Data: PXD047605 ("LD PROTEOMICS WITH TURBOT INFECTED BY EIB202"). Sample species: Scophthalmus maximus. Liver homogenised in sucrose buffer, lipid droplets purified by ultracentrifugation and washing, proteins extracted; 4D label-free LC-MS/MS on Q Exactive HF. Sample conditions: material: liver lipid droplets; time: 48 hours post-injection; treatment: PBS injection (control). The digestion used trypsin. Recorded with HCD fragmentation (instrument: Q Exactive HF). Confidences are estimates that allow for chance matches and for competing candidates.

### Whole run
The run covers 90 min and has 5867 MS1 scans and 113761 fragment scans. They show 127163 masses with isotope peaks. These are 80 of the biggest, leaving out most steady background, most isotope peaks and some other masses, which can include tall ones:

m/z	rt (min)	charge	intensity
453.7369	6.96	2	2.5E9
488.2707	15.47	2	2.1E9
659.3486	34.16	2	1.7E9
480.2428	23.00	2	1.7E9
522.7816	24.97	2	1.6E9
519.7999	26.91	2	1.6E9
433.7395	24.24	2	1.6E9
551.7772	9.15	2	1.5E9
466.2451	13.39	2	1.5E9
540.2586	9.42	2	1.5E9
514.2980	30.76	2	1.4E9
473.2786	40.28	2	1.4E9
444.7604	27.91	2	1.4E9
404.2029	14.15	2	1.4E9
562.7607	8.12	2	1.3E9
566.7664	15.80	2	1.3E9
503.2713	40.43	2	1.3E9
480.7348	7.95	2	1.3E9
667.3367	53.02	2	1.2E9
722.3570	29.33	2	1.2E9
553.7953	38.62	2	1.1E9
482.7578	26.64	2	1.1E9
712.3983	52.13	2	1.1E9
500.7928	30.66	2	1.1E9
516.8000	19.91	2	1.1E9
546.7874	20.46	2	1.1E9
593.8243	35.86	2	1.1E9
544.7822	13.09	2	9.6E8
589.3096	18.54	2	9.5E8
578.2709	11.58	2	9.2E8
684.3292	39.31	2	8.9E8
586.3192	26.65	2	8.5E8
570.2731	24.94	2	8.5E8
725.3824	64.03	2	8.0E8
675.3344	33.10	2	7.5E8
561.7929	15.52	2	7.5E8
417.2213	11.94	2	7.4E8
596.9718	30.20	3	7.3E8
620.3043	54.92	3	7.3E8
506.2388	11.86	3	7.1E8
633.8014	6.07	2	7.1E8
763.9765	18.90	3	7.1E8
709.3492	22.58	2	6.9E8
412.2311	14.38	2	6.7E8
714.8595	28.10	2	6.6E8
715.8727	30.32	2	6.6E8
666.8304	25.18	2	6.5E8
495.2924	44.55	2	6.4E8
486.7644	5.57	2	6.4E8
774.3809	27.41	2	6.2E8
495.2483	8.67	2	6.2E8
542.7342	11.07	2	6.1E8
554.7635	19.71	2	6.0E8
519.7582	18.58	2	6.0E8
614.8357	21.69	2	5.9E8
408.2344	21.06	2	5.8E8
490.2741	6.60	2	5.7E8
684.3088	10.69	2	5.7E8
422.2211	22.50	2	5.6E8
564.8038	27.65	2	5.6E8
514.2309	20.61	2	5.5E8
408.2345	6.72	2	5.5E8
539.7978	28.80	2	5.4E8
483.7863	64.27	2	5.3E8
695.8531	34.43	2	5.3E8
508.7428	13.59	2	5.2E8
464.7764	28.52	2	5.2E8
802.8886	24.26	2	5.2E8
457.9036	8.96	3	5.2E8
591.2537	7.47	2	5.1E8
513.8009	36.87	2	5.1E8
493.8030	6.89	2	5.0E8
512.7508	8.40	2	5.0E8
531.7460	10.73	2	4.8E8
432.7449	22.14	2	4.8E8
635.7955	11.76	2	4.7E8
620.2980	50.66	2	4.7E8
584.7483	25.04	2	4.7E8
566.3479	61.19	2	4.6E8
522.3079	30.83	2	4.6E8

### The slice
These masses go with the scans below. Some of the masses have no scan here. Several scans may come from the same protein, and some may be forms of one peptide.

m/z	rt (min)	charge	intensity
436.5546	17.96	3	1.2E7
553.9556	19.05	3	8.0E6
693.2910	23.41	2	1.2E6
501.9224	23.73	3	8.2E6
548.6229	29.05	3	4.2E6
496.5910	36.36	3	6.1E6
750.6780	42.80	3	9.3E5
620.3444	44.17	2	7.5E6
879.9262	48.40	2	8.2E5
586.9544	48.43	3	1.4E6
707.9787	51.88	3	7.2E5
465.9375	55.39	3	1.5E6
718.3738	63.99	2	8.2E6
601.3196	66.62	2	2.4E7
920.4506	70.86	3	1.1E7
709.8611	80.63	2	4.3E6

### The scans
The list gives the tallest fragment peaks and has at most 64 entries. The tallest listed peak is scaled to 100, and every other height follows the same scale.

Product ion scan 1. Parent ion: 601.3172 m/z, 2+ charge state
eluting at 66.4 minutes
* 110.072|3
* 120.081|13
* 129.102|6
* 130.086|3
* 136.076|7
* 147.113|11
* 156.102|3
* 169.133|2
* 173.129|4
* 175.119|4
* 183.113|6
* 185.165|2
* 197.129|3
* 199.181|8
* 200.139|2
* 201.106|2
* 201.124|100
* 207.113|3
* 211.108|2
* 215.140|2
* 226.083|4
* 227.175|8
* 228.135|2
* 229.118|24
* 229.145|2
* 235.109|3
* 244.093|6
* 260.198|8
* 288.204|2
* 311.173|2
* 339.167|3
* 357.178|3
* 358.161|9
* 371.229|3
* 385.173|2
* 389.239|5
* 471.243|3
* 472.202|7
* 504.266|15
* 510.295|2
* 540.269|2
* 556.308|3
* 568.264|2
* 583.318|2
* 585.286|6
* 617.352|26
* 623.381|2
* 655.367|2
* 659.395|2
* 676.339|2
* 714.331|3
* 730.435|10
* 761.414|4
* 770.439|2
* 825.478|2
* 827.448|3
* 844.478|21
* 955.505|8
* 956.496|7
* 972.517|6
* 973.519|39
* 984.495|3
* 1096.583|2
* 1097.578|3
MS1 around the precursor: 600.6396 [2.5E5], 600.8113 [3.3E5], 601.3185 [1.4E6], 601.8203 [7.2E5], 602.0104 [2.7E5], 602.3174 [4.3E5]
Peak identities: 147.113 (y1+) | 260.198 (y2+) | 389.239 (y3+) | 504.266 (y4+) | 617.352 (y5+) | 730.435 (y6+) | 844.478 (y7+) | 973.519 (y8+) | 229.118 (b2+) | 358.161 (b3+) | 472.202 (b4+) | 585.286 (b5+) | 129.102 (y1-H2O+) | 130.086 (y1-NH3+) | 371.229 (y3-H2O+) | 827.448 (y7-NH3+) | 955.505 (y8-H2O+) | 956.496 (y8-NH3+) | 211.108 (b2-H2O+) | 568.264 (b5-NH3+) | 201.124 (a2+) | 199.181 (int(II-CO)) | 200.139 (int(NI-CO)) | 226.083 (int(EN-H2O)) | 227.175 (int(II)) | 228.135 (int(NI)) | 244.093 (int(EN)) | 339.167 (int(IEN-H2O)) | 357.178 (int(IEN)) | 471.243 (int(IIDE))
Ranking:
#1 DIENIIDELK (near certain)
Protein: NADH dehydrogenase [ubiquinone] flavoprotein 2, mitochondrial (F2P81_000226, A0A2U9BIS4)

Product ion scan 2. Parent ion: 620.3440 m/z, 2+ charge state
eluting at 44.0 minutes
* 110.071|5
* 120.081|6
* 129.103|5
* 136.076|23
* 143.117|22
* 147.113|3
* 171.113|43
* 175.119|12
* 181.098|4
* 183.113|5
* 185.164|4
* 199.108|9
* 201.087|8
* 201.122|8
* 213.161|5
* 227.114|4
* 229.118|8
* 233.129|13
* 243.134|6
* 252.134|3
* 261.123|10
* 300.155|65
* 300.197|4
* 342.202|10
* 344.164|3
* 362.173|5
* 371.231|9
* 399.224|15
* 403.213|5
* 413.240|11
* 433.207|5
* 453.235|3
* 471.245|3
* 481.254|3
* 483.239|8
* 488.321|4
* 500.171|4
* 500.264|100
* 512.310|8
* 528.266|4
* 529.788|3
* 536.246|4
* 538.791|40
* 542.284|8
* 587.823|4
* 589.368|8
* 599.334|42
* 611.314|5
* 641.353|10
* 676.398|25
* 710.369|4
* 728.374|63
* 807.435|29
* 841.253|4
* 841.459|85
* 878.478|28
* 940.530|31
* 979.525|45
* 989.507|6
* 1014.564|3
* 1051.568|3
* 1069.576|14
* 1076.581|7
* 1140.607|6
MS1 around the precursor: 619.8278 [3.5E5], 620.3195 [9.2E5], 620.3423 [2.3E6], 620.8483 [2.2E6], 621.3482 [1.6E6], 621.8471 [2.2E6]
Peak identities: 175.119 (y1+) | 403.213 (y3+) | 500.264 (y4+) | 599.334 (y5+) | 728.374 (y6+) | 841.459 (y7+) | 940.530 (y8+) | 1069.576 (y9+) | 1140.607 (y10+) | 171.113 (b2+) | 300.155 (b3+) | 399.224 (b4+) | 512.310 (b5+) | 641.353 (b6+) | 483.239 (y4-NH3+) | 710.369 (y6-H2O+) | 1051.568 (y9-H2O+) | 143.117 (a2+) | 371.231 (a4+) | 185.164 (int(VL-CO)) | 201.087 (int(AE)) | 201.122 (int(EV-CO)) | 213.161 (int(VL)) | 229.118 (int(EV)) | 243.134 (int(LE)) | 342.202 (int(EVL)) | 413.240 (int(AEVL)) | 471.245 (int(EVLE))
Ranking:
#1 VAEVLEVPPMR (near certain)
Protein: NADH dehydrogenase [ubiquinone] flavoprotein 2, mitochondrial (F2P81_000226, A0A2U9BIS4)
Likely interfering peptide: YPTAMSTLLSR [z=2] - 261.123 (b2+) | 362.173 (b3+) | 433.207 (b4+) | 488.321 (y4+) | 589.368 (y5+) | 676.398 (y6+) | 807.435 (y7+) | 878.478 (y8+) | 979.525 (y9+) | 1076.581 (y10+)

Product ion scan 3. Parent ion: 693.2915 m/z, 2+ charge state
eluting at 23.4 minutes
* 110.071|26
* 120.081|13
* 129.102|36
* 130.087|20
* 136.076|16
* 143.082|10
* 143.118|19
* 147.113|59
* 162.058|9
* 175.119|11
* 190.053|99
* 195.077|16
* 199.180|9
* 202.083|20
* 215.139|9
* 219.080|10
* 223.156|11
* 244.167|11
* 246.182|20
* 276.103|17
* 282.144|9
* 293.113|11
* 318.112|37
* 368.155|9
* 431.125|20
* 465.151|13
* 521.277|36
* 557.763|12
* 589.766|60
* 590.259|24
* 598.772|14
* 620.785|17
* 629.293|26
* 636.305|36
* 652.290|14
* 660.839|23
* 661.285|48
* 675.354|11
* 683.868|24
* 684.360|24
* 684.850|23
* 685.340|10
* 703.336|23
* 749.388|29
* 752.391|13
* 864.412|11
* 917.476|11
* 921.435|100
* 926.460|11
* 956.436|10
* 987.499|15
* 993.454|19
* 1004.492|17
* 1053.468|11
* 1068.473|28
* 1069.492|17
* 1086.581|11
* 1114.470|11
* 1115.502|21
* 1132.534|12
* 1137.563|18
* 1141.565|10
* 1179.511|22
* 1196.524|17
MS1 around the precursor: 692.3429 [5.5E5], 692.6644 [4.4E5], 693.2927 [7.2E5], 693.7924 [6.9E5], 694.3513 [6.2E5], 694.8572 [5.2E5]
Peak identities: 147.113 (y1+) | 246.182 (y2+) | 521.277 (y5+) | 636.305 (y6+) | 749.388 (y7+) | 864.412 (y8+) | 921.435 (y9+) | 1068.473 (y10+) | 1196.524 (y11+) | 598.772 (y11++) | 190.053 (b1+) | 318.112 (b2+) | 465.151 (b3+) | 129.102 (y1-H2O+) | 130.087 (y1-NH3+) | 1132.534 (y11-CH4SO+) | 1179.511 (y11-NH3+) | 589.766 (y11-H2O++) | 590.259 (y11-NH3++) | 162.058 (a1+) | 276.103 (int(QM[+15.9949]))
Ranking:
#1 [+42.0106]-M[+15.9949]QM[+15.9949]GDLDSGMVK (near certain)
Protein: Uncharacterized protein (F2P81_010614, A0A6A4T140)

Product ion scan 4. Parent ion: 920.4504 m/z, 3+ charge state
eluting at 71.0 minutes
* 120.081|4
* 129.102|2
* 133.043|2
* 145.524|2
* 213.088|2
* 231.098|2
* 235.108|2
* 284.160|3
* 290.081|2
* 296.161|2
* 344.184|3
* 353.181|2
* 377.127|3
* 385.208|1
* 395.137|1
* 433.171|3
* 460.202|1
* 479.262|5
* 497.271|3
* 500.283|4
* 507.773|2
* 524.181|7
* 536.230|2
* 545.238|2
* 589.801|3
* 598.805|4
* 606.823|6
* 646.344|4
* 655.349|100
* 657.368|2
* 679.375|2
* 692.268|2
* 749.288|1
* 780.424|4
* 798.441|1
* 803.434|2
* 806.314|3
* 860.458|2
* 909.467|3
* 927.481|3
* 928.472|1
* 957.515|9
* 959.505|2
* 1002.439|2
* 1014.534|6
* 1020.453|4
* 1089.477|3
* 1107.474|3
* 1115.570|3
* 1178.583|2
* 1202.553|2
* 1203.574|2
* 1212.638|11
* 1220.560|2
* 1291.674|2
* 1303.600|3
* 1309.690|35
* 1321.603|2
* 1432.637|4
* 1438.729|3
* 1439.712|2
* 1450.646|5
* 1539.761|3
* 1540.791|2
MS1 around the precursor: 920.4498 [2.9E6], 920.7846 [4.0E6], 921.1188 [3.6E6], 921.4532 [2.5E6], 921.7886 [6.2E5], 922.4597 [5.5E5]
Peak identities: 344.184 (y3+) | 500.283 (y4+) | 803.434 (y7+) | 860.458 (y8+) | 957.515 (y9+) | 479.262 (y9++) | 1014.534 (y10+) | 507.773 (y10++) | 1115.570 (y11+) | 1212.638 (y12+) | 606.823 (y12++) | 1309.690 (y13+) | 655.349 (y13++) | 1438.729 (y14+) | 1539.761 (y15+) | 235.108 (b2+) | 395.137 (b3+) | 524.181 (b4+) | 692.268 (b6+) | 749.288 (b7+) | 806.314 (b8+) | 1020.453 (b10+) | 1107.474 (b11+) | 1220.560 (b12+) | 1321.603 (b13+) | 1450.646 (b14+) | 1291.674 (y13-H2O+) | 646.344 (y13-H2O++) | 377.127 (b3-H2O+) | 1002.439 (b10-H2O+) | 1089.477 (b11-H2O+) | 1202.553 (b12-H2O+) | 1303.600 (b13-H2O+) | 1432.637 (b14-H2O+) | 213.088 (int(PD)) | 231.098 (int(TE)) | 290.081 (int(C[+57.0215]E)) | 296.161 (int(PPT)) | 353.181 (int(PPTG)) | 497.271 (int(PAGGLT)) | 120.081 (imm(F)) | 133.043 (imm(C(cam)))
Ranking:
#1 FSC[+57.0215]EPAGGLTSLTEPPTGPGFGVRPDL (near certain)
Protein: NADH dehydrogenase [ubiquinone] flavoprotein 2, mitochondrial (F2P81_000226, A0A2U9BIS4)

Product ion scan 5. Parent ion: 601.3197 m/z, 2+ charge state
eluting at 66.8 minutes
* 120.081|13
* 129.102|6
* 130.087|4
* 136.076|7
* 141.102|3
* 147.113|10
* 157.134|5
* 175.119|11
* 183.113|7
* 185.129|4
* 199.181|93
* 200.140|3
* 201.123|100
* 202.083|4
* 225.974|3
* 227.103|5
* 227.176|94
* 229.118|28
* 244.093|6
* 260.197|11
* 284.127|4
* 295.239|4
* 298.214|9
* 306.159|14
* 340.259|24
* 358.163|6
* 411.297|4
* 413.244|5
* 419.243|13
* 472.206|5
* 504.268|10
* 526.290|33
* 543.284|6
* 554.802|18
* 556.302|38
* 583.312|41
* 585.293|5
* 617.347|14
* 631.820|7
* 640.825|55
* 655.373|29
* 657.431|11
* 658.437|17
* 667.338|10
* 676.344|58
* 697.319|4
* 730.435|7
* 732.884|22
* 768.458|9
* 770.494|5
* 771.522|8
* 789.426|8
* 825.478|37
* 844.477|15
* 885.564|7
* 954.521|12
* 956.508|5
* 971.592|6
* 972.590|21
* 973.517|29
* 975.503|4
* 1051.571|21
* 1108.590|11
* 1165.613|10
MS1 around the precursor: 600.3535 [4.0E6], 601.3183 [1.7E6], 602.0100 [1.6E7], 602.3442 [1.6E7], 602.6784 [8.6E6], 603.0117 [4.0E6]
The same precursor as scan 1 and at about the same time. Shared peaks include that scan's b5+, y1+, y2+, y4+, y5+, y6+, y7+ and y8+.
Peak identities: 147.113 (y1+) | 260.197 (y2+) | 504.268 (y4+) | 617.347 (y5+) | 730.435 (y6+) | 844.477 (y7+) | 973.517 (y8+) | 229.118 (b2+) | 358.163 (b3+) | 472.206 (b4+) | 585.293 (b5+) | 129.102 (y1-H2O+) | 130.087 (y1-NH3+) | 201.123 (a2+)
Ranking:
#1 DIENIIDELK (near certain)
Protein: NADH dehydrogenase [ubiquinone] flavoprotein 2, mitochondrial (F2P81_000226, A0A2U9BIS4)

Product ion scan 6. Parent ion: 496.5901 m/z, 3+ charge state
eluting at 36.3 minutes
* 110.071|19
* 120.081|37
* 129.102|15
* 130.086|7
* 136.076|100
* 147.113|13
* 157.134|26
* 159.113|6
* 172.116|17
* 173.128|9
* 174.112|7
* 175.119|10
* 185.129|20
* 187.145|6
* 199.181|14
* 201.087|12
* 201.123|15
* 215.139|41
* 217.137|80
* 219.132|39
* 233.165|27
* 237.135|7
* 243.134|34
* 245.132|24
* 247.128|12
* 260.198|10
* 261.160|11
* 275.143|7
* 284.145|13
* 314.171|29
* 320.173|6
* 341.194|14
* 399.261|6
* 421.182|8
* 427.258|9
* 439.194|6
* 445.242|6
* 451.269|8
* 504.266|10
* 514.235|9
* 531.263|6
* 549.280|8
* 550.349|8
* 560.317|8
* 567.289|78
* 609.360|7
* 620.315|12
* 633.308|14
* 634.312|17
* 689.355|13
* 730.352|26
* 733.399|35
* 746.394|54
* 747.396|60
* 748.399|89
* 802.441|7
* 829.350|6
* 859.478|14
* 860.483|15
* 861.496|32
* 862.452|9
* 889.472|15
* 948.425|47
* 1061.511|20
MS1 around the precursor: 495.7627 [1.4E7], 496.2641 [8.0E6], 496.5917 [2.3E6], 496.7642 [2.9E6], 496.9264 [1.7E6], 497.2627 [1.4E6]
Peak identities: 147.113 (y1+) | 341.194 (y3+) | 567.289 (y5+) | 284.145 (y5++) | 730.352 (y6+) | 948.425 (y8+) | 1061.511 (y9+) | 531.263 (y9++) | 243.134 (b2+) | 314.171 (b3+) | 427.258 (b4+) | 129.102 (y1-H2O+) | 130.086 (y1-NH3+) | 549.280 (y5-H2O+) | 275.143 (y5-H2O++) | 609.360 (b6-H2O+) | 215.139 (a2+) | 399.261 (a4+) | 421.182 (int(PEGH)) | 110.071 (imm(H)) | 136.076 (imm(Y))
Ranking:
#1 IEAIISMYPEGHK (near certain)
Protein: NADH dehydrogenase [ubiquinone] flavoprotein 2, mitochondrial (F2P81_000226, A0A2U9BIS4)
Likely interfering peptide: MLLEDELK [z=2] - 245.132 (b2+) | 260.198 (y2+) | 504.266 (y4+) | 633.308 (y5+) | 746.394 (y6+) | 859.478 (y7+)

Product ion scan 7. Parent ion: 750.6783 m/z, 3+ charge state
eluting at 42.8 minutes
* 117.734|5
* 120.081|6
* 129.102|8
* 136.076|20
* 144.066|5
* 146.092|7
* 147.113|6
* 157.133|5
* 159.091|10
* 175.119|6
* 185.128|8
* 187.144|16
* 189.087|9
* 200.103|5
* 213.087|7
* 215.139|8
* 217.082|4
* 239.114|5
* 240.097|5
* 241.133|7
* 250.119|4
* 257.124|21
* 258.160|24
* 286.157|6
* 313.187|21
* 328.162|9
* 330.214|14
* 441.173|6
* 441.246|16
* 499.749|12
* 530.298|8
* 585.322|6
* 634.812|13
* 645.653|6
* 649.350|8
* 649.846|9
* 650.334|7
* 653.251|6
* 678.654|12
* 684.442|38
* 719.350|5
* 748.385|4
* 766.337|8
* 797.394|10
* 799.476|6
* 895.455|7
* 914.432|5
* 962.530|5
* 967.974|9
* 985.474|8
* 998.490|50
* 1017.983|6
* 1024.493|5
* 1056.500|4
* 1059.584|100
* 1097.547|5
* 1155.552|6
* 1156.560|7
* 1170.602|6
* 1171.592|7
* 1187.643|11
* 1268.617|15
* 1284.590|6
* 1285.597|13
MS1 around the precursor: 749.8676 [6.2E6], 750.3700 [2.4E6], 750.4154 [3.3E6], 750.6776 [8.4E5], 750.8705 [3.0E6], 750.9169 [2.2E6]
Peak identities: 147.113 (y1+) | 748.385 (y6+) | 895.455 (y7+) | 1024.493 (y8+) | 1268.617 (y10+) | 634.812 (y10++) | 797.394 (y13++) | 678.654 (y17+++) | 217.082 (b2+) | 129.102 (y1-H2O+) | 189.087 (a2+) | 120.081 (imm(F))
Ranking:
#1 DTPDNNPDIPFEFTEENKK (very likely)
Protein: NADH dehydrogenase [ubiquinone] flavoprotein 2, mitochondrial (F2P81_000226, A0A2U9BIS4)

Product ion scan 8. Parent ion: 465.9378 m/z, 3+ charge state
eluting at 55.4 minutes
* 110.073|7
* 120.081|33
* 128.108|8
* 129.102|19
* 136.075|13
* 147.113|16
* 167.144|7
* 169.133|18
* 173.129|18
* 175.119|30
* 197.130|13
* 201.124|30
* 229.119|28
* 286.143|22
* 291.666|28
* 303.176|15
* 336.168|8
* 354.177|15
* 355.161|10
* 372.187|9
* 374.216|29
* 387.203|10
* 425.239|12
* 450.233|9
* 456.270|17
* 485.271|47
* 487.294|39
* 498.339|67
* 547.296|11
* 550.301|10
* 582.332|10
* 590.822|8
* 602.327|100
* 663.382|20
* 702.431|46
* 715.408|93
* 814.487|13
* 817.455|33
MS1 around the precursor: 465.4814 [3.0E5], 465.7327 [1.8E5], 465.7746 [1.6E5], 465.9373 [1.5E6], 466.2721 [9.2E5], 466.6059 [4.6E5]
Peak identities: 175.119 (y1+) | 303.176 (y2+) | 374.216 (y3+) | 487.294 (y4+) | 602.327 (y5+) | 715.408 (y6+) | 814.487 (y7+) | 456.270 (y8++) | 372.187 (b4+) | 485.271 (b5+) | 582.332 (b6+) | 354.177 (b4-H2O+) | 355.161 (b4-NH3+) | 663.382 (b7-H2O+) | 169.133 (int(PV-CO)) | 197.130 (int(PV)) | 201.124 (int(LD-CO)) | 229.119 (int(LD)) | 425.239 (int(PVLD))
Ranking:
#1 QAATIPVLDLAQR (near certain)
Protein: NADH dehydrogenase [ubiquinone] flavoprotein 2, mitochondrial (F2P81_000226, A0A2U9BIS4)

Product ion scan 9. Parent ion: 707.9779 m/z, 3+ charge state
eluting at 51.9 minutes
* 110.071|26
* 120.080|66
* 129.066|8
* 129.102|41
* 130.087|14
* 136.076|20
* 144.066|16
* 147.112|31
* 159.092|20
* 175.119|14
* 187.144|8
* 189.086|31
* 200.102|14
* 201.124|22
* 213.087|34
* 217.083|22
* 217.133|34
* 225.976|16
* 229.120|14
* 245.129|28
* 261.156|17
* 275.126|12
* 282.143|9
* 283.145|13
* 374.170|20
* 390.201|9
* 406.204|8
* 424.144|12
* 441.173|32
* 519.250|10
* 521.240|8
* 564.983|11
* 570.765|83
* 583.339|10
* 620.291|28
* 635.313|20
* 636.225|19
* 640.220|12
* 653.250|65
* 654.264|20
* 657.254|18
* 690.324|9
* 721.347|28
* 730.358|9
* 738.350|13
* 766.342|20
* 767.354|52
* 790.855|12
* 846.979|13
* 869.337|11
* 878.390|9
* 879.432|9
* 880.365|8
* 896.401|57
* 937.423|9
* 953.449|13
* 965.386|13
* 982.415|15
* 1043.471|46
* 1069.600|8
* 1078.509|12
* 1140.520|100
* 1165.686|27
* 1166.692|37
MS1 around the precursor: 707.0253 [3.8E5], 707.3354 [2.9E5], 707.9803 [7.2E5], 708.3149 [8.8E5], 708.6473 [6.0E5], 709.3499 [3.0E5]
Compared with scan 7, the neutral mass is about 128.10 Da lighter. Recurring here: scan 7's b2+ and y1+. Moved by the same mass, divided by the ion's charge: scan 7's y6+ to 620.291 (y5+ here), y7+ to 767.354 (y6+ here), y8+ to 896.401 (y7+ here), y10+ to 1140.520 (y9+ here), y10++ to 570.765 (y9++ here).
Peak identities: 147.112 (y1+) | 261.156 (y2+) | 390.201 (y3+) | 519.250 (y4+) | 620.291 (y5+) | 767.354 (y6+) | 896.401 (y7+) | 1043.471 (y8+) | 1140.520 (y9+) | 570.765 (y9++) | 217.083 (b2+) | 657.254 (b6+) | 869.337 (b8+) | 982.415 (b9+) | 129.102 (y1-H2O+) | 130.087 (y1-NH3+) | 878.390 (y7-H2O+) | 640.220 (b6-NH3+) | 965.386 (b9-NH3+) | 189.086 (a2+) | 201.124 (int(DI-CO)) | 213.087 (int(PD)) | 217.133 (int(PF-CO)) | 229.120 (int(DI)) | 245.129 (int(PF)) | 374.170 (int(PFE)) | 441.173 (int(PDNN)) | 521.240 (int(PFEF)) | 653.250 (int(PDNNPD)) | 120.080 (imm(F))
Ranking:
#1 DTPDNNPDIPFEFTEENK (near certain)
Protein: NADH dehydrogenase [ubiquinone] flavoprotein 2, mitochondrial (F2P81_000226, A0A2U9BIS4)
Likely interfering peptide: EHAPSIIFM[+15.9949]DEIDSIGSSR [z=3] - 175.119 (y1+) | 406.204 (y4+) | 635.313 (b6+) | 721.347 (y7+) | 1078.509 (y10+)

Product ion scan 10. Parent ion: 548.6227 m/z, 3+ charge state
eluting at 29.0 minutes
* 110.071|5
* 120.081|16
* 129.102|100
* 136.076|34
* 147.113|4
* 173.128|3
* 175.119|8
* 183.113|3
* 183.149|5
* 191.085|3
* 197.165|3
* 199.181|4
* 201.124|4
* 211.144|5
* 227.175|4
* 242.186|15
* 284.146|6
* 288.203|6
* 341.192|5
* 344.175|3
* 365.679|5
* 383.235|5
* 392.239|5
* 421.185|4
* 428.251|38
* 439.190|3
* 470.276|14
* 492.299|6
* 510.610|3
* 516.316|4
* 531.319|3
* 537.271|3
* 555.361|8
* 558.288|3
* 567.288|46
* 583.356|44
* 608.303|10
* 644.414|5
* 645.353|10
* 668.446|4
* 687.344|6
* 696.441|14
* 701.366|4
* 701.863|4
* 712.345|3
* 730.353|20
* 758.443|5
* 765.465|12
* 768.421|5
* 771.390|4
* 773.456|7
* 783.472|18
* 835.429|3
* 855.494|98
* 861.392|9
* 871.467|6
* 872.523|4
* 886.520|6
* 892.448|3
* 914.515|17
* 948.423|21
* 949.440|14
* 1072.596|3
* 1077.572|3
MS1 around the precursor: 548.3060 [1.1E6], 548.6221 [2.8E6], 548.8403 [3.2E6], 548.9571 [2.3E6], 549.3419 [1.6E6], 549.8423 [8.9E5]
Relative to scan 6, the neutral mass is about 156.10 Da heavier. Shared peaks include scan 6's y1+, y3+, y5+, y5++, y6+ and y8+. Moved by the same mass: scan 6's b3+ to 470.276 (b4+ here), b4+ to 583.356 (b5+ here).
Peak identities: 147.113 (y1+) | 341.192 (y3+) | 567.288 (y5+) | 284.146 (y5++) | 730.353 (y6+) | 365.679 (y6++) | 861.392 (y7+) | 948.423 (y8+) | 470.276 (b4+) | 583.356 (b5+) | 696.441 (b6+) | 783.472 (b7+) | 392.239 (b7++) | 914.515 (b8+) | 1077.572 (b9+) | 129.102 (y1-H2O+) | 712.345 (y6-H2O+) | 765.465 (b7-H2O+) | 383.235 (b7-H2O++) | 555.361 (a5+) | 668.446 (a6+) | 886.520 (a8+) | 421.185 (int(PEGH)) | 110.071 (imm(H)) | 136.076 (imm(Y))
Ranking:
#1 RIEAIISMYPEGHK (near certain)
Protein: NADH dehydrogenase [ubiquinone] flavoprotein 2, mitochondrial (F2P81_000226, A0A2U9BIS4)

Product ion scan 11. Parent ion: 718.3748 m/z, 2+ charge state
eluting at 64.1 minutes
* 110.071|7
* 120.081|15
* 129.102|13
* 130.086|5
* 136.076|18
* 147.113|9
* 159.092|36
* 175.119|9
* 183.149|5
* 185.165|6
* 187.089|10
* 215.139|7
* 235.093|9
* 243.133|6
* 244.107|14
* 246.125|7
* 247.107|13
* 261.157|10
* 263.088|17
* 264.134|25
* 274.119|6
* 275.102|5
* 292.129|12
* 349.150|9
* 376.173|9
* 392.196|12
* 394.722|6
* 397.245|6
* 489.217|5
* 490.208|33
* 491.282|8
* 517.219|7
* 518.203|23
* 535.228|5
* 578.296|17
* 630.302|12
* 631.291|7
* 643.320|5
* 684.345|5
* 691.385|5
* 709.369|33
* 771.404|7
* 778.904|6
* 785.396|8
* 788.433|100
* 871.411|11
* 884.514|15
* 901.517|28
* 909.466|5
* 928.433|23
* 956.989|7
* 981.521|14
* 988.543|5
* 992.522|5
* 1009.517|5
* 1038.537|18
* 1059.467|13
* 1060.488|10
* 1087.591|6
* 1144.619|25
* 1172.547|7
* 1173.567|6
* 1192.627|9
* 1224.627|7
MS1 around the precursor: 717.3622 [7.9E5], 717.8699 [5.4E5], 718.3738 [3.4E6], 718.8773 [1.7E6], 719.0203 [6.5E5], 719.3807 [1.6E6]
Peak identities: 147.113 (y1+) | 261.157 (y2+) | 392.196 (y3+) | 578.296 (y5+) | 691.385 (y6+) | 788.433 (y7+) | 394.722 (y7++) | 901.517 (y8+) | 1087.591 (y9+) | 1144.619 (y10+) | 292.129 (b2+) | 349.150 (b3+) | 535.228 (b4+) | 129.102 (y1-H2O+) | 130.086 (y1-NH3+) | 771.404 (y7-NH3+) | 274.119 (b2-H2O+) | 275.102 (b2-NH3+) | 517.219 (b4-H2O+) | 518.203 (b4-NH3+) | 630.302 (b5-H2O+) | 631.291 (b5-NH3+) | 264.134 (a2+) | 709.369 (precursor-H2O++) | 244.107 (int(GW)) | 397.245 (int(PISV)) | 136.076 (imm(Y)) | 159.092 (imm(W))
Ranking:
#1 QYGWLPISVMNK (near certain)
Protein: NADH dehydrogenase [ubiquinone] flavoprotein 2, mitochondrial (F2P81_000226, A0A2U9BIS4)
Likely interfering peptide: MMLMGPMTGFYR [z=2] - 175.119 (y1+) | 263.088 (b2+) | 376.173 (b3+) | 643.320 (y5+) | 871.411 (y7+) | 928.433 (y8+)

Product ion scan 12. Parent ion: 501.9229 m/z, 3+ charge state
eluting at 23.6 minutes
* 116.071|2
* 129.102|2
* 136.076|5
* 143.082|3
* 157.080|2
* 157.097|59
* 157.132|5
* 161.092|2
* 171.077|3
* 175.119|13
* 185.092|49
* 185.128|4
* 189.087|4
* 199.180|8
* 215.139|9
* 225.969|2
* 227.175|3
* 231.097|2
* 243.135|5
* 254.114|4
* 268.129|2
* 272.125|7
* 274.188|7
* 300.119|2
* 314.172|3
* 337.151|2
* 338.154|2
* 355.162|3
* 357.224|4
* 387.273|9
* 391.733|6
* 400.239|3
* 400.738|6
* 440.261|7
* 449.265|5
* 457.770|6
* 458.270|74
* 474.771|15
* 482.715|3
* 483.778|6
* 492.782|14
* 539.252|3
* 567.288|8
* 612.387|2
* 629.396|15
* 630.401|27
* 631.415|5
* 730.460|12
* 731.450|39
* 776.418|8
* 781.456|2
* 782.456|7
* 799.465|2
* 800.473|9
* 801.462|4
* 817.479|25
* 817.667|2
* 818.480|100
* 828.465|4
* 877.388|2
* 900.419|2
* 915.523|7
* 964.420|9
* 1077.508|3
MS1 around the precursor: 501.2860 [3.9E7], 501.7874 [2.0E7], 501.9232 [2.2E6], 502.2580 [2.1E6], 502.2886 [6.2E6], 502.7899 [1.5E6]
Compared with scan 6, this peptide measures about 16.00 Da heavier. Recurring here: scan 6's b2+, b3+ and y5+. Moved by the same mass, divided by the ion's charge: scan 6's y8+ to 964.420, y9+ to 1077.508, y9++ to 539.252.
Peak identities: 567.288 (y5+) | 877.388 (y7+) | 964.420 (y8+) | 482.715 (y8++) | 1077.508 (y9+) | 539.252 (y9++) | 243.135 (b2+) | 314.172 (b3+) | 129.102 (y1-H2O+) | 900.419 (y8-CH4SO+) | 215.139 (a2+) | 136.076 (imm(Y))
Ranking:
#1 IEAIISM[+15.9949]YPEGHK (very likely)
Protein: NADH dehydrogenase [ubiquinone] flavoprotein 2, mitochondrial (F2P81_000226, A0A2U9BIS4)
Likely interfering peptide: SPSTELLVR [z=2] - 175.119 (y1+) | 185.092 (b2+) | 272.125 (b3+) | 274.188 (y2+) | 387.273 (y3+) | 629.396 (y5+) | 817.479 (y7+)

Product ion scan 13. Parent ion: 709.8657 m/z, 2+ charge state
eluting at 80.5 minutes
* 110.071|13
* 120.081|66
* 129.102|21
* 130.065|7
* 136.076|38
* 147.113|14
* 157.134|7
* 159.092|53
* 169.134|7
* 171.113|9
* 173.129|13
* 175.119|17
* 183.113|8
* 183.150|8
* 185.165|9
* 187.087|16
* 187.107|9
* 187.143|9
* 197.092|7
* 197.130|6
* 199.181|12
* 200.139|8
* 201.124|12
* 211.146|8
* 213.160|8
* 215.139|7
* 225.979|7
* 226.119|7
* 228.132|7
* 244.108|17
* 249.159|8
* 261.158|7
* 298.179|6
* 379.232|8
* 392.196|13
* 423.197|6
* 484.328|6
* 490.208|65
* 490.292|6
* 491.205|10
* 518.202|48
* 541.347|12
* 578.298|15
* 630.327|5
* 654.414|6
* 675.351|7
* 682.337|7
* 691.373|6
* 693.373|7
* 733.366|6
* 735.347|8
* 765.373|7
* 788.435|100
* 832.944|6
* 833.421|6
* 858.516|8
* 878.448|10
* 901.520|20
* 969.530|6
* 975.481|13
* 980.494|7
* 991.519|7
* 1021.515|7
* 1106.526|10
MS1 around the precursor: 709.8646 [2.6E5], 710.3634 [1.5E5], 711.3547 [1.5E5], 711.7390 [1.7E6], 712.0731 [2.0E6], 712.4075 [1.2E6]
Against scan 11, this peptide measures about 17.02 Da lighter. The peaks in common include that scan's y1+, y2+, y3+, y5+, y7+ and y8+. Shifted by that mass: that scan's b4+ to 518.202.
Peak identities: 147.113 (y1+) | 261.158 (y2+) | 392.196 (y3+) | 578.298 (y5+) | 788.435 (y7+) | 901.520 (y8+) | 518.202 (b4+) | 129.102 (y1-H2O+) | 490.208 (a4+) | 298.179 (int(PIS)) | 136.076 (imm(Y)) | 159.092 (imm(W))
Ranking:
#1 [-17.0265]-QYGWLPISVMNK (very likely)
Protein: NADH dehydrogenase [ubiquinone] flavoprotein 2, mitochondrial (F2P81_000226, A0A2U9BIS4)

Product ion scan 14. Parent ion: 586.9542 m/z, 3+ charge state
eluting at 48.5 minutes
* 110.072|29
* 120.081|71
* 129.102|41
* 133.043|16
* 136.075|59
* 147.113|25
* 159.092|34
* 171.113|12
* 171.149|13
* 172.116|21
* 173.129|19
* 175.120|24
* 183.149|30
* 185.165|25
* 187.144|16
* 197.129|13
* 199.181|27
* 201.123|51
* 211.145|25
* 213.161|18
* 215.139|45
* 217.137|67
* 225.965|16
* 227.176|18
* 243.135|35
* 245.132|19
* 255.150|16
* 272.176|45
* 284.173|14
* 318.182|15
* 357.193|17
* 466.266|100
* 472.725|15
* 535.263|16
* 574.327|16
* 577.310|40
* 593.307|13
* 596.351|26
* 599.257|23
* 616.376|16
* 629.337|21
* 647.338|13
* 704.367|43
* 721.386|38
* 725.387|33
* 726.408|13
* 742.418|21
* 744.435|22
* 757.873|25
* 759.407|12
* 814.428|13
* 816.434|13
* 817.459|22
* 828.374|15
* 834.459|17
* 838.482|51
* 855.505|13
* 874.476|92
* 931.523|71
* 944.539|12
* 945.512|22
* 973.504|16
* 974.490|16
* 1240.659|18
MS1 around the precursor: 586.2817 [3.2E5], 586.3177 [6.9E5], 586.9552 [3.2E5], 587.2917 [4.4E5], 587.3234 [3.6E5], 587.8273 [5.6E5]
Peak identities: 147.113 (y1+) | 284.173 (y2+) | 596.351 (y5+) | 725.387 (y6+) | 838.482 (y7+) | 577.310 (y10++) | 1240.659 (y11+) | 757.873 (y13++) | 245.132 (b2+) | 129.102 (y1-H2O+) | 217.137 (a2+) | 110.072 (imm(H)) | 133.043 (imm(C(cam)))
Ranking:
#1 MLC[+57.0215]NSDSILEALQHK (near certain)
Protein: NADH dehydrogenase [ubiquinone] flavoprotein 2, mitochondrial (F2P81_000226, A0A2U9BIS4)

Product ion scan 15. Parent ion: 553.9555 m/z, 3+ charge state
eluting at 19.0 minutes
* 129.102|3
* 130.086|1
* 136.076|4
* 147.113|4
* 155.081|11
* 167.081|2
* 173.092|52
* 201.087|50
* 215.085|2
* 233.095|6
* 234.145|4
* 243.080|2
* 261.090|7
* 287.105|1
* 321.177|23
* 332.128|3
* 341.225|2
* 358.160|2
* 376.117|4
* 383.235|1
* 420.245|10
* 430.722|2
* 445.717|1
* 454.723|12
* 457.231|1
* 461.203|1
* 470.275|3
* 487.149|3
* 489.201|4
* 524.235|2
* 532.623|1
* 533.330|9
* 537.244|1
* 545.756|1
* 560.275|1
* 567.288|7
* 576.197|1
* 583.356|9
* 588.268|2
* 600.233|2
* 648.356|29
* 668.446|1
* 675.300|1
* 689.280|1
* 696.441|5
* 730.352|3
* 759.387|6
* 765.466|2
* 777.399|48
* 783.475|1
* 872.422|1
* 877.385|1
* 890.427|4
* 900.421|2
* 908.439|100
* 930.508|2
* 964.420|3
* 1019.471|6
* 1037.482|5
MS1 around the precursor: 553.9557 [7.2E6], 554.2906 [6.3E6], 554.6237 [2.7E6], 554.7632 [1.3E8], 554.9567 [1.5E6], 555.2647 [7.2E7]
Compared with scan 10, the neutral mass is about 16.00 Da heavier. Recurring here: scan 10's b4+, b5+, b6+, b7+, y1+, y5+ and y6+. Moved by the same mass: that scan's b8+ to 930.508, y7+ to 877.385, y8+ to 964.420.
Peak identities: 147.113 (y1+) | 567.288 (y5+) | 730.352 (y6+) | 877.385 (y7+) | 964.420 (y8+) | 470.275 (b4+) | 583.356 (b5+) | 696.441 (b6+) | 783.475 (b7+) | 930.508 (b8+) | 129.102 (y1-H2O+) | 130.086 (y1-NH3+) | 900.421 (y8-CH4SO+) | 765.466 (b7-H2O+) | 383.235 (b7-H2O++) | 668.446 (a6+) | 532.623 (precursor-CH4SO+++) | 136.076 (imm(Y))
Ranking:
#1 RIEAIISM[+15.9949]YPEGHK (very likely)
Protein: NADH dehydrogenase [ubiquinone] flavoprotein 2, mitochondrial (F2P81_000226, A0A2U9BIS4)
Likely interfering peptide: AEMEDLVSSK [z=2] - 201.087 (b2+) | 234.145 (y2+) | 321.177 (y3+) | 332.128 (b3+) | 420.245 (y4+) | 533.330 (y5+) | 576.197 (b5+) | 648.356 (y6+) | 689.280 (b6+) | 777.399 (y7+) | 908.439 (y8+) | 1037.482 (y9+)

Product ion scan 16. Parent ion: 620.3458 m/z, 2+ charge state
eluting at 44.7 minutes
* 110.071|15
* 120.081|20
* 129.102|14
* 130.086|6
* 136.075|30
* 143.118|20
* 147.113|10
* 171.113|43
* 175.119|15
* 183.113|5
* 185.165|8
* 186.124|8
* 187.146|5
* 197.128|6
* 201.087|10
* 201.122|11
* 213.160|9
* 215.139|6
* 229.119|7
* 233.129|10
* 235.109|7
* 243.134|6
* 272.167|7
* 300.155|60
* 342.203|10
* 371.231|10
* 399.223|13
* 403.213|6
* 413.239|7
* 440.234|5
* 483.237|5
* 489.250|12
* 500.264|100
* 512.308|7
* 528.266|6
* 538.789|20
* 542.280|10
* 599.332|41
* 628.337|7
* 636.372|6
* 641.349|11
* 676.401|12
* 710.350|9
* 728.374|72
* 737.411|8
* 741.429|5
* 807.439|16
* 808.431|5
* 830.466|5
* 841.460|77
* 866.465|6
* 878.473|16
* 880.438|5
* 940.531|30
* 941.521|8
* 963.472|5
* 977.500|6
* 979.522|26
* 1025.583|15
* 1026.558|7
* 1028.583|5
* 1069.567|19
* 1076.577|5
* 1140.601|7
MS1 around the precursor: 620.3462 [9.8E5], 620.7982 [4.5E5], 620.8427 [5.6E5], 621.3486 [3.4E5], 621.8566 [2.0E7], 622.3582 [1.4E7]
The same precursor as scan 2. The peaks in common include that scan's y3+, y4+, y5+, y6+, y7+, y8+, y9+ and y10+.
Peak identities: 175.119 (y1+) | 403.213 (y3+) | 500.264 (y4+) | 599.332 (y5+) | 728.374 (y6+) | 841.460 (y7+) | 940.531 (y8+) | 1069.567 (y9+) | 1140.601 (y10+) | 171.113 (b2+) | 300.155 (b3+) | 399.223 (b4+) | 512.308 (b5+) | 641.349 (b6+) | 483.237 (y4-NH3+) | 143.118 (a2+) | 371.231 (a4+) | 185.165 (int(VL-CO)) | 197.128 (int(VP)) | 201.087 (int(AE)) | 201.122 (int(EV-CO)) | 213.160 (int(VL)) | 215.139 (int(LE-CO)) | 229.119 (int(EV)) | 243.134 (int(LE)) | 342.203 (int(EVL)) | 413.239 (int(AEVL))
Ranking:
#1 VAEVLEVPPMR (very likely)
Protein: NADH dehydrogenase [ubiquinone] flavoprotein 2, mitochondrial (F2P81_000226, A0A2U9BIS4)

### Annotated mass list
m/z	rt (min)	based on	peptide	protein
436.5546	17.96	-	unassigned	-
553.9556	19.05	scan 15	RIEAIISM[+15.9949]YPEGHK	NADH dehydrogenase [ubiquinone] flavoprotein 2, mitochondrial (A0A2U9BIS4)
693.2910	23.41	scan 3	[+42.0106]-M[+15.9949]QM[+15.9949]GDLDSGMVK	Uncharacterized protein (A0A6A4T140)
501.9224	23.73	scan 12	IEAIISM[+15.9949]YPEGHK	NADH dehydrogenase [ubiquinone] flavoprotein 2, mitochondrial (A0A2U9BIS4)
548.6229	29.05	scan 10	RIEAIISMYPEGHK	NADH dehydrogenase [ubiquinone] flavoprotein 2, mitochondrial (A0A2U9BIS4)
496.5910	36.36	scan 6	IEAIISMYPEGHK	NADH dehydrogenase [ubiquinone] flavoprotein 2, mitochondrial (A0A2U9BIS4)
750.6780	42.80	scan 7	DTPDNNPDIPFEFTEENKK	NADH dehydrogenase [ubiquinone] flavoprotein 2, mitochondrial (A0A2U9BIS4)
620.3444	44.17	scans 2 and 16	VAEVLEVPPMR	NADH dehydrogenase [ubiquinone] flavoprotein 2, mitochondrial (A0A2U9BIS4)
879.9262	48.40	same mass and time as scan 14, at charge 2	MLC[+57.0215]NSDSILEALQHK	NADH dehydrogenase [ubiquinone] flavoprotein 2, mitochondrial (A0A2U9BIS4)
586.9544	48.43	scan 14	MLC[+57.0215]NSDSILEALQHK	NADH dehydrogenase [ubiquinone] flavoprotein 2, mitochondrial (A0A2U9BIS4)
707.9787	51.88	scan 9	DTPDNNPDIPFEFTEENK	NADH dehydrogenase [ubiquinone] flavoprotein 2, mitochondrial (A0A2U9BIS4)
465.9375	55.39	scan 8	QAATIPVLDLAQR	NADH dehydrogenase [ubiquinone] flavoprotein 2, mitochondrial (A0A2U9BIS4)
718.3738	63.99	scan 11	QYGWLPISVMNK	NADH dehydrogenase [ubiquinone] flavoprotein 2, mitochondrial (A0A2U9BIS4)
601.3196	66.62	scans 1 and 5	DIENIIDELK	NADH dehydrogenase [ubiquinone] flavoprotein 2, mitochondrial (A0A2U9BIS4)
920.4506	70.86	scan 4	FSC[+57.0215]EPAGGLTSLTEPPTGPGFGVRPDL	NADH dehydrogenase [ubiquinone] flavoprotein 2, mitochondrial (A0A2U9BIS4)
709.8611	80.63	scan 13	[-17.0265]-QYGWLPISVMNK	NADH dehydrogenase [ubiquinone] flavoprotein 2, mitochondrial (A0A2U9BIS4)

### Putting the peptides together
- Scans 1, 2, 4, 5, 6, 7, 8, 9, 10, 11, 12, 13, 14, 15 and 16: 10 peptides of NADH dehydrogenase [ubiquinone] flavoprotein 2, mitochondrial (F2P81_000226, A0A2U9BIS4). These scans cover residues 35-103, 133-147, 192-201 and 215-241 of its 241 residues.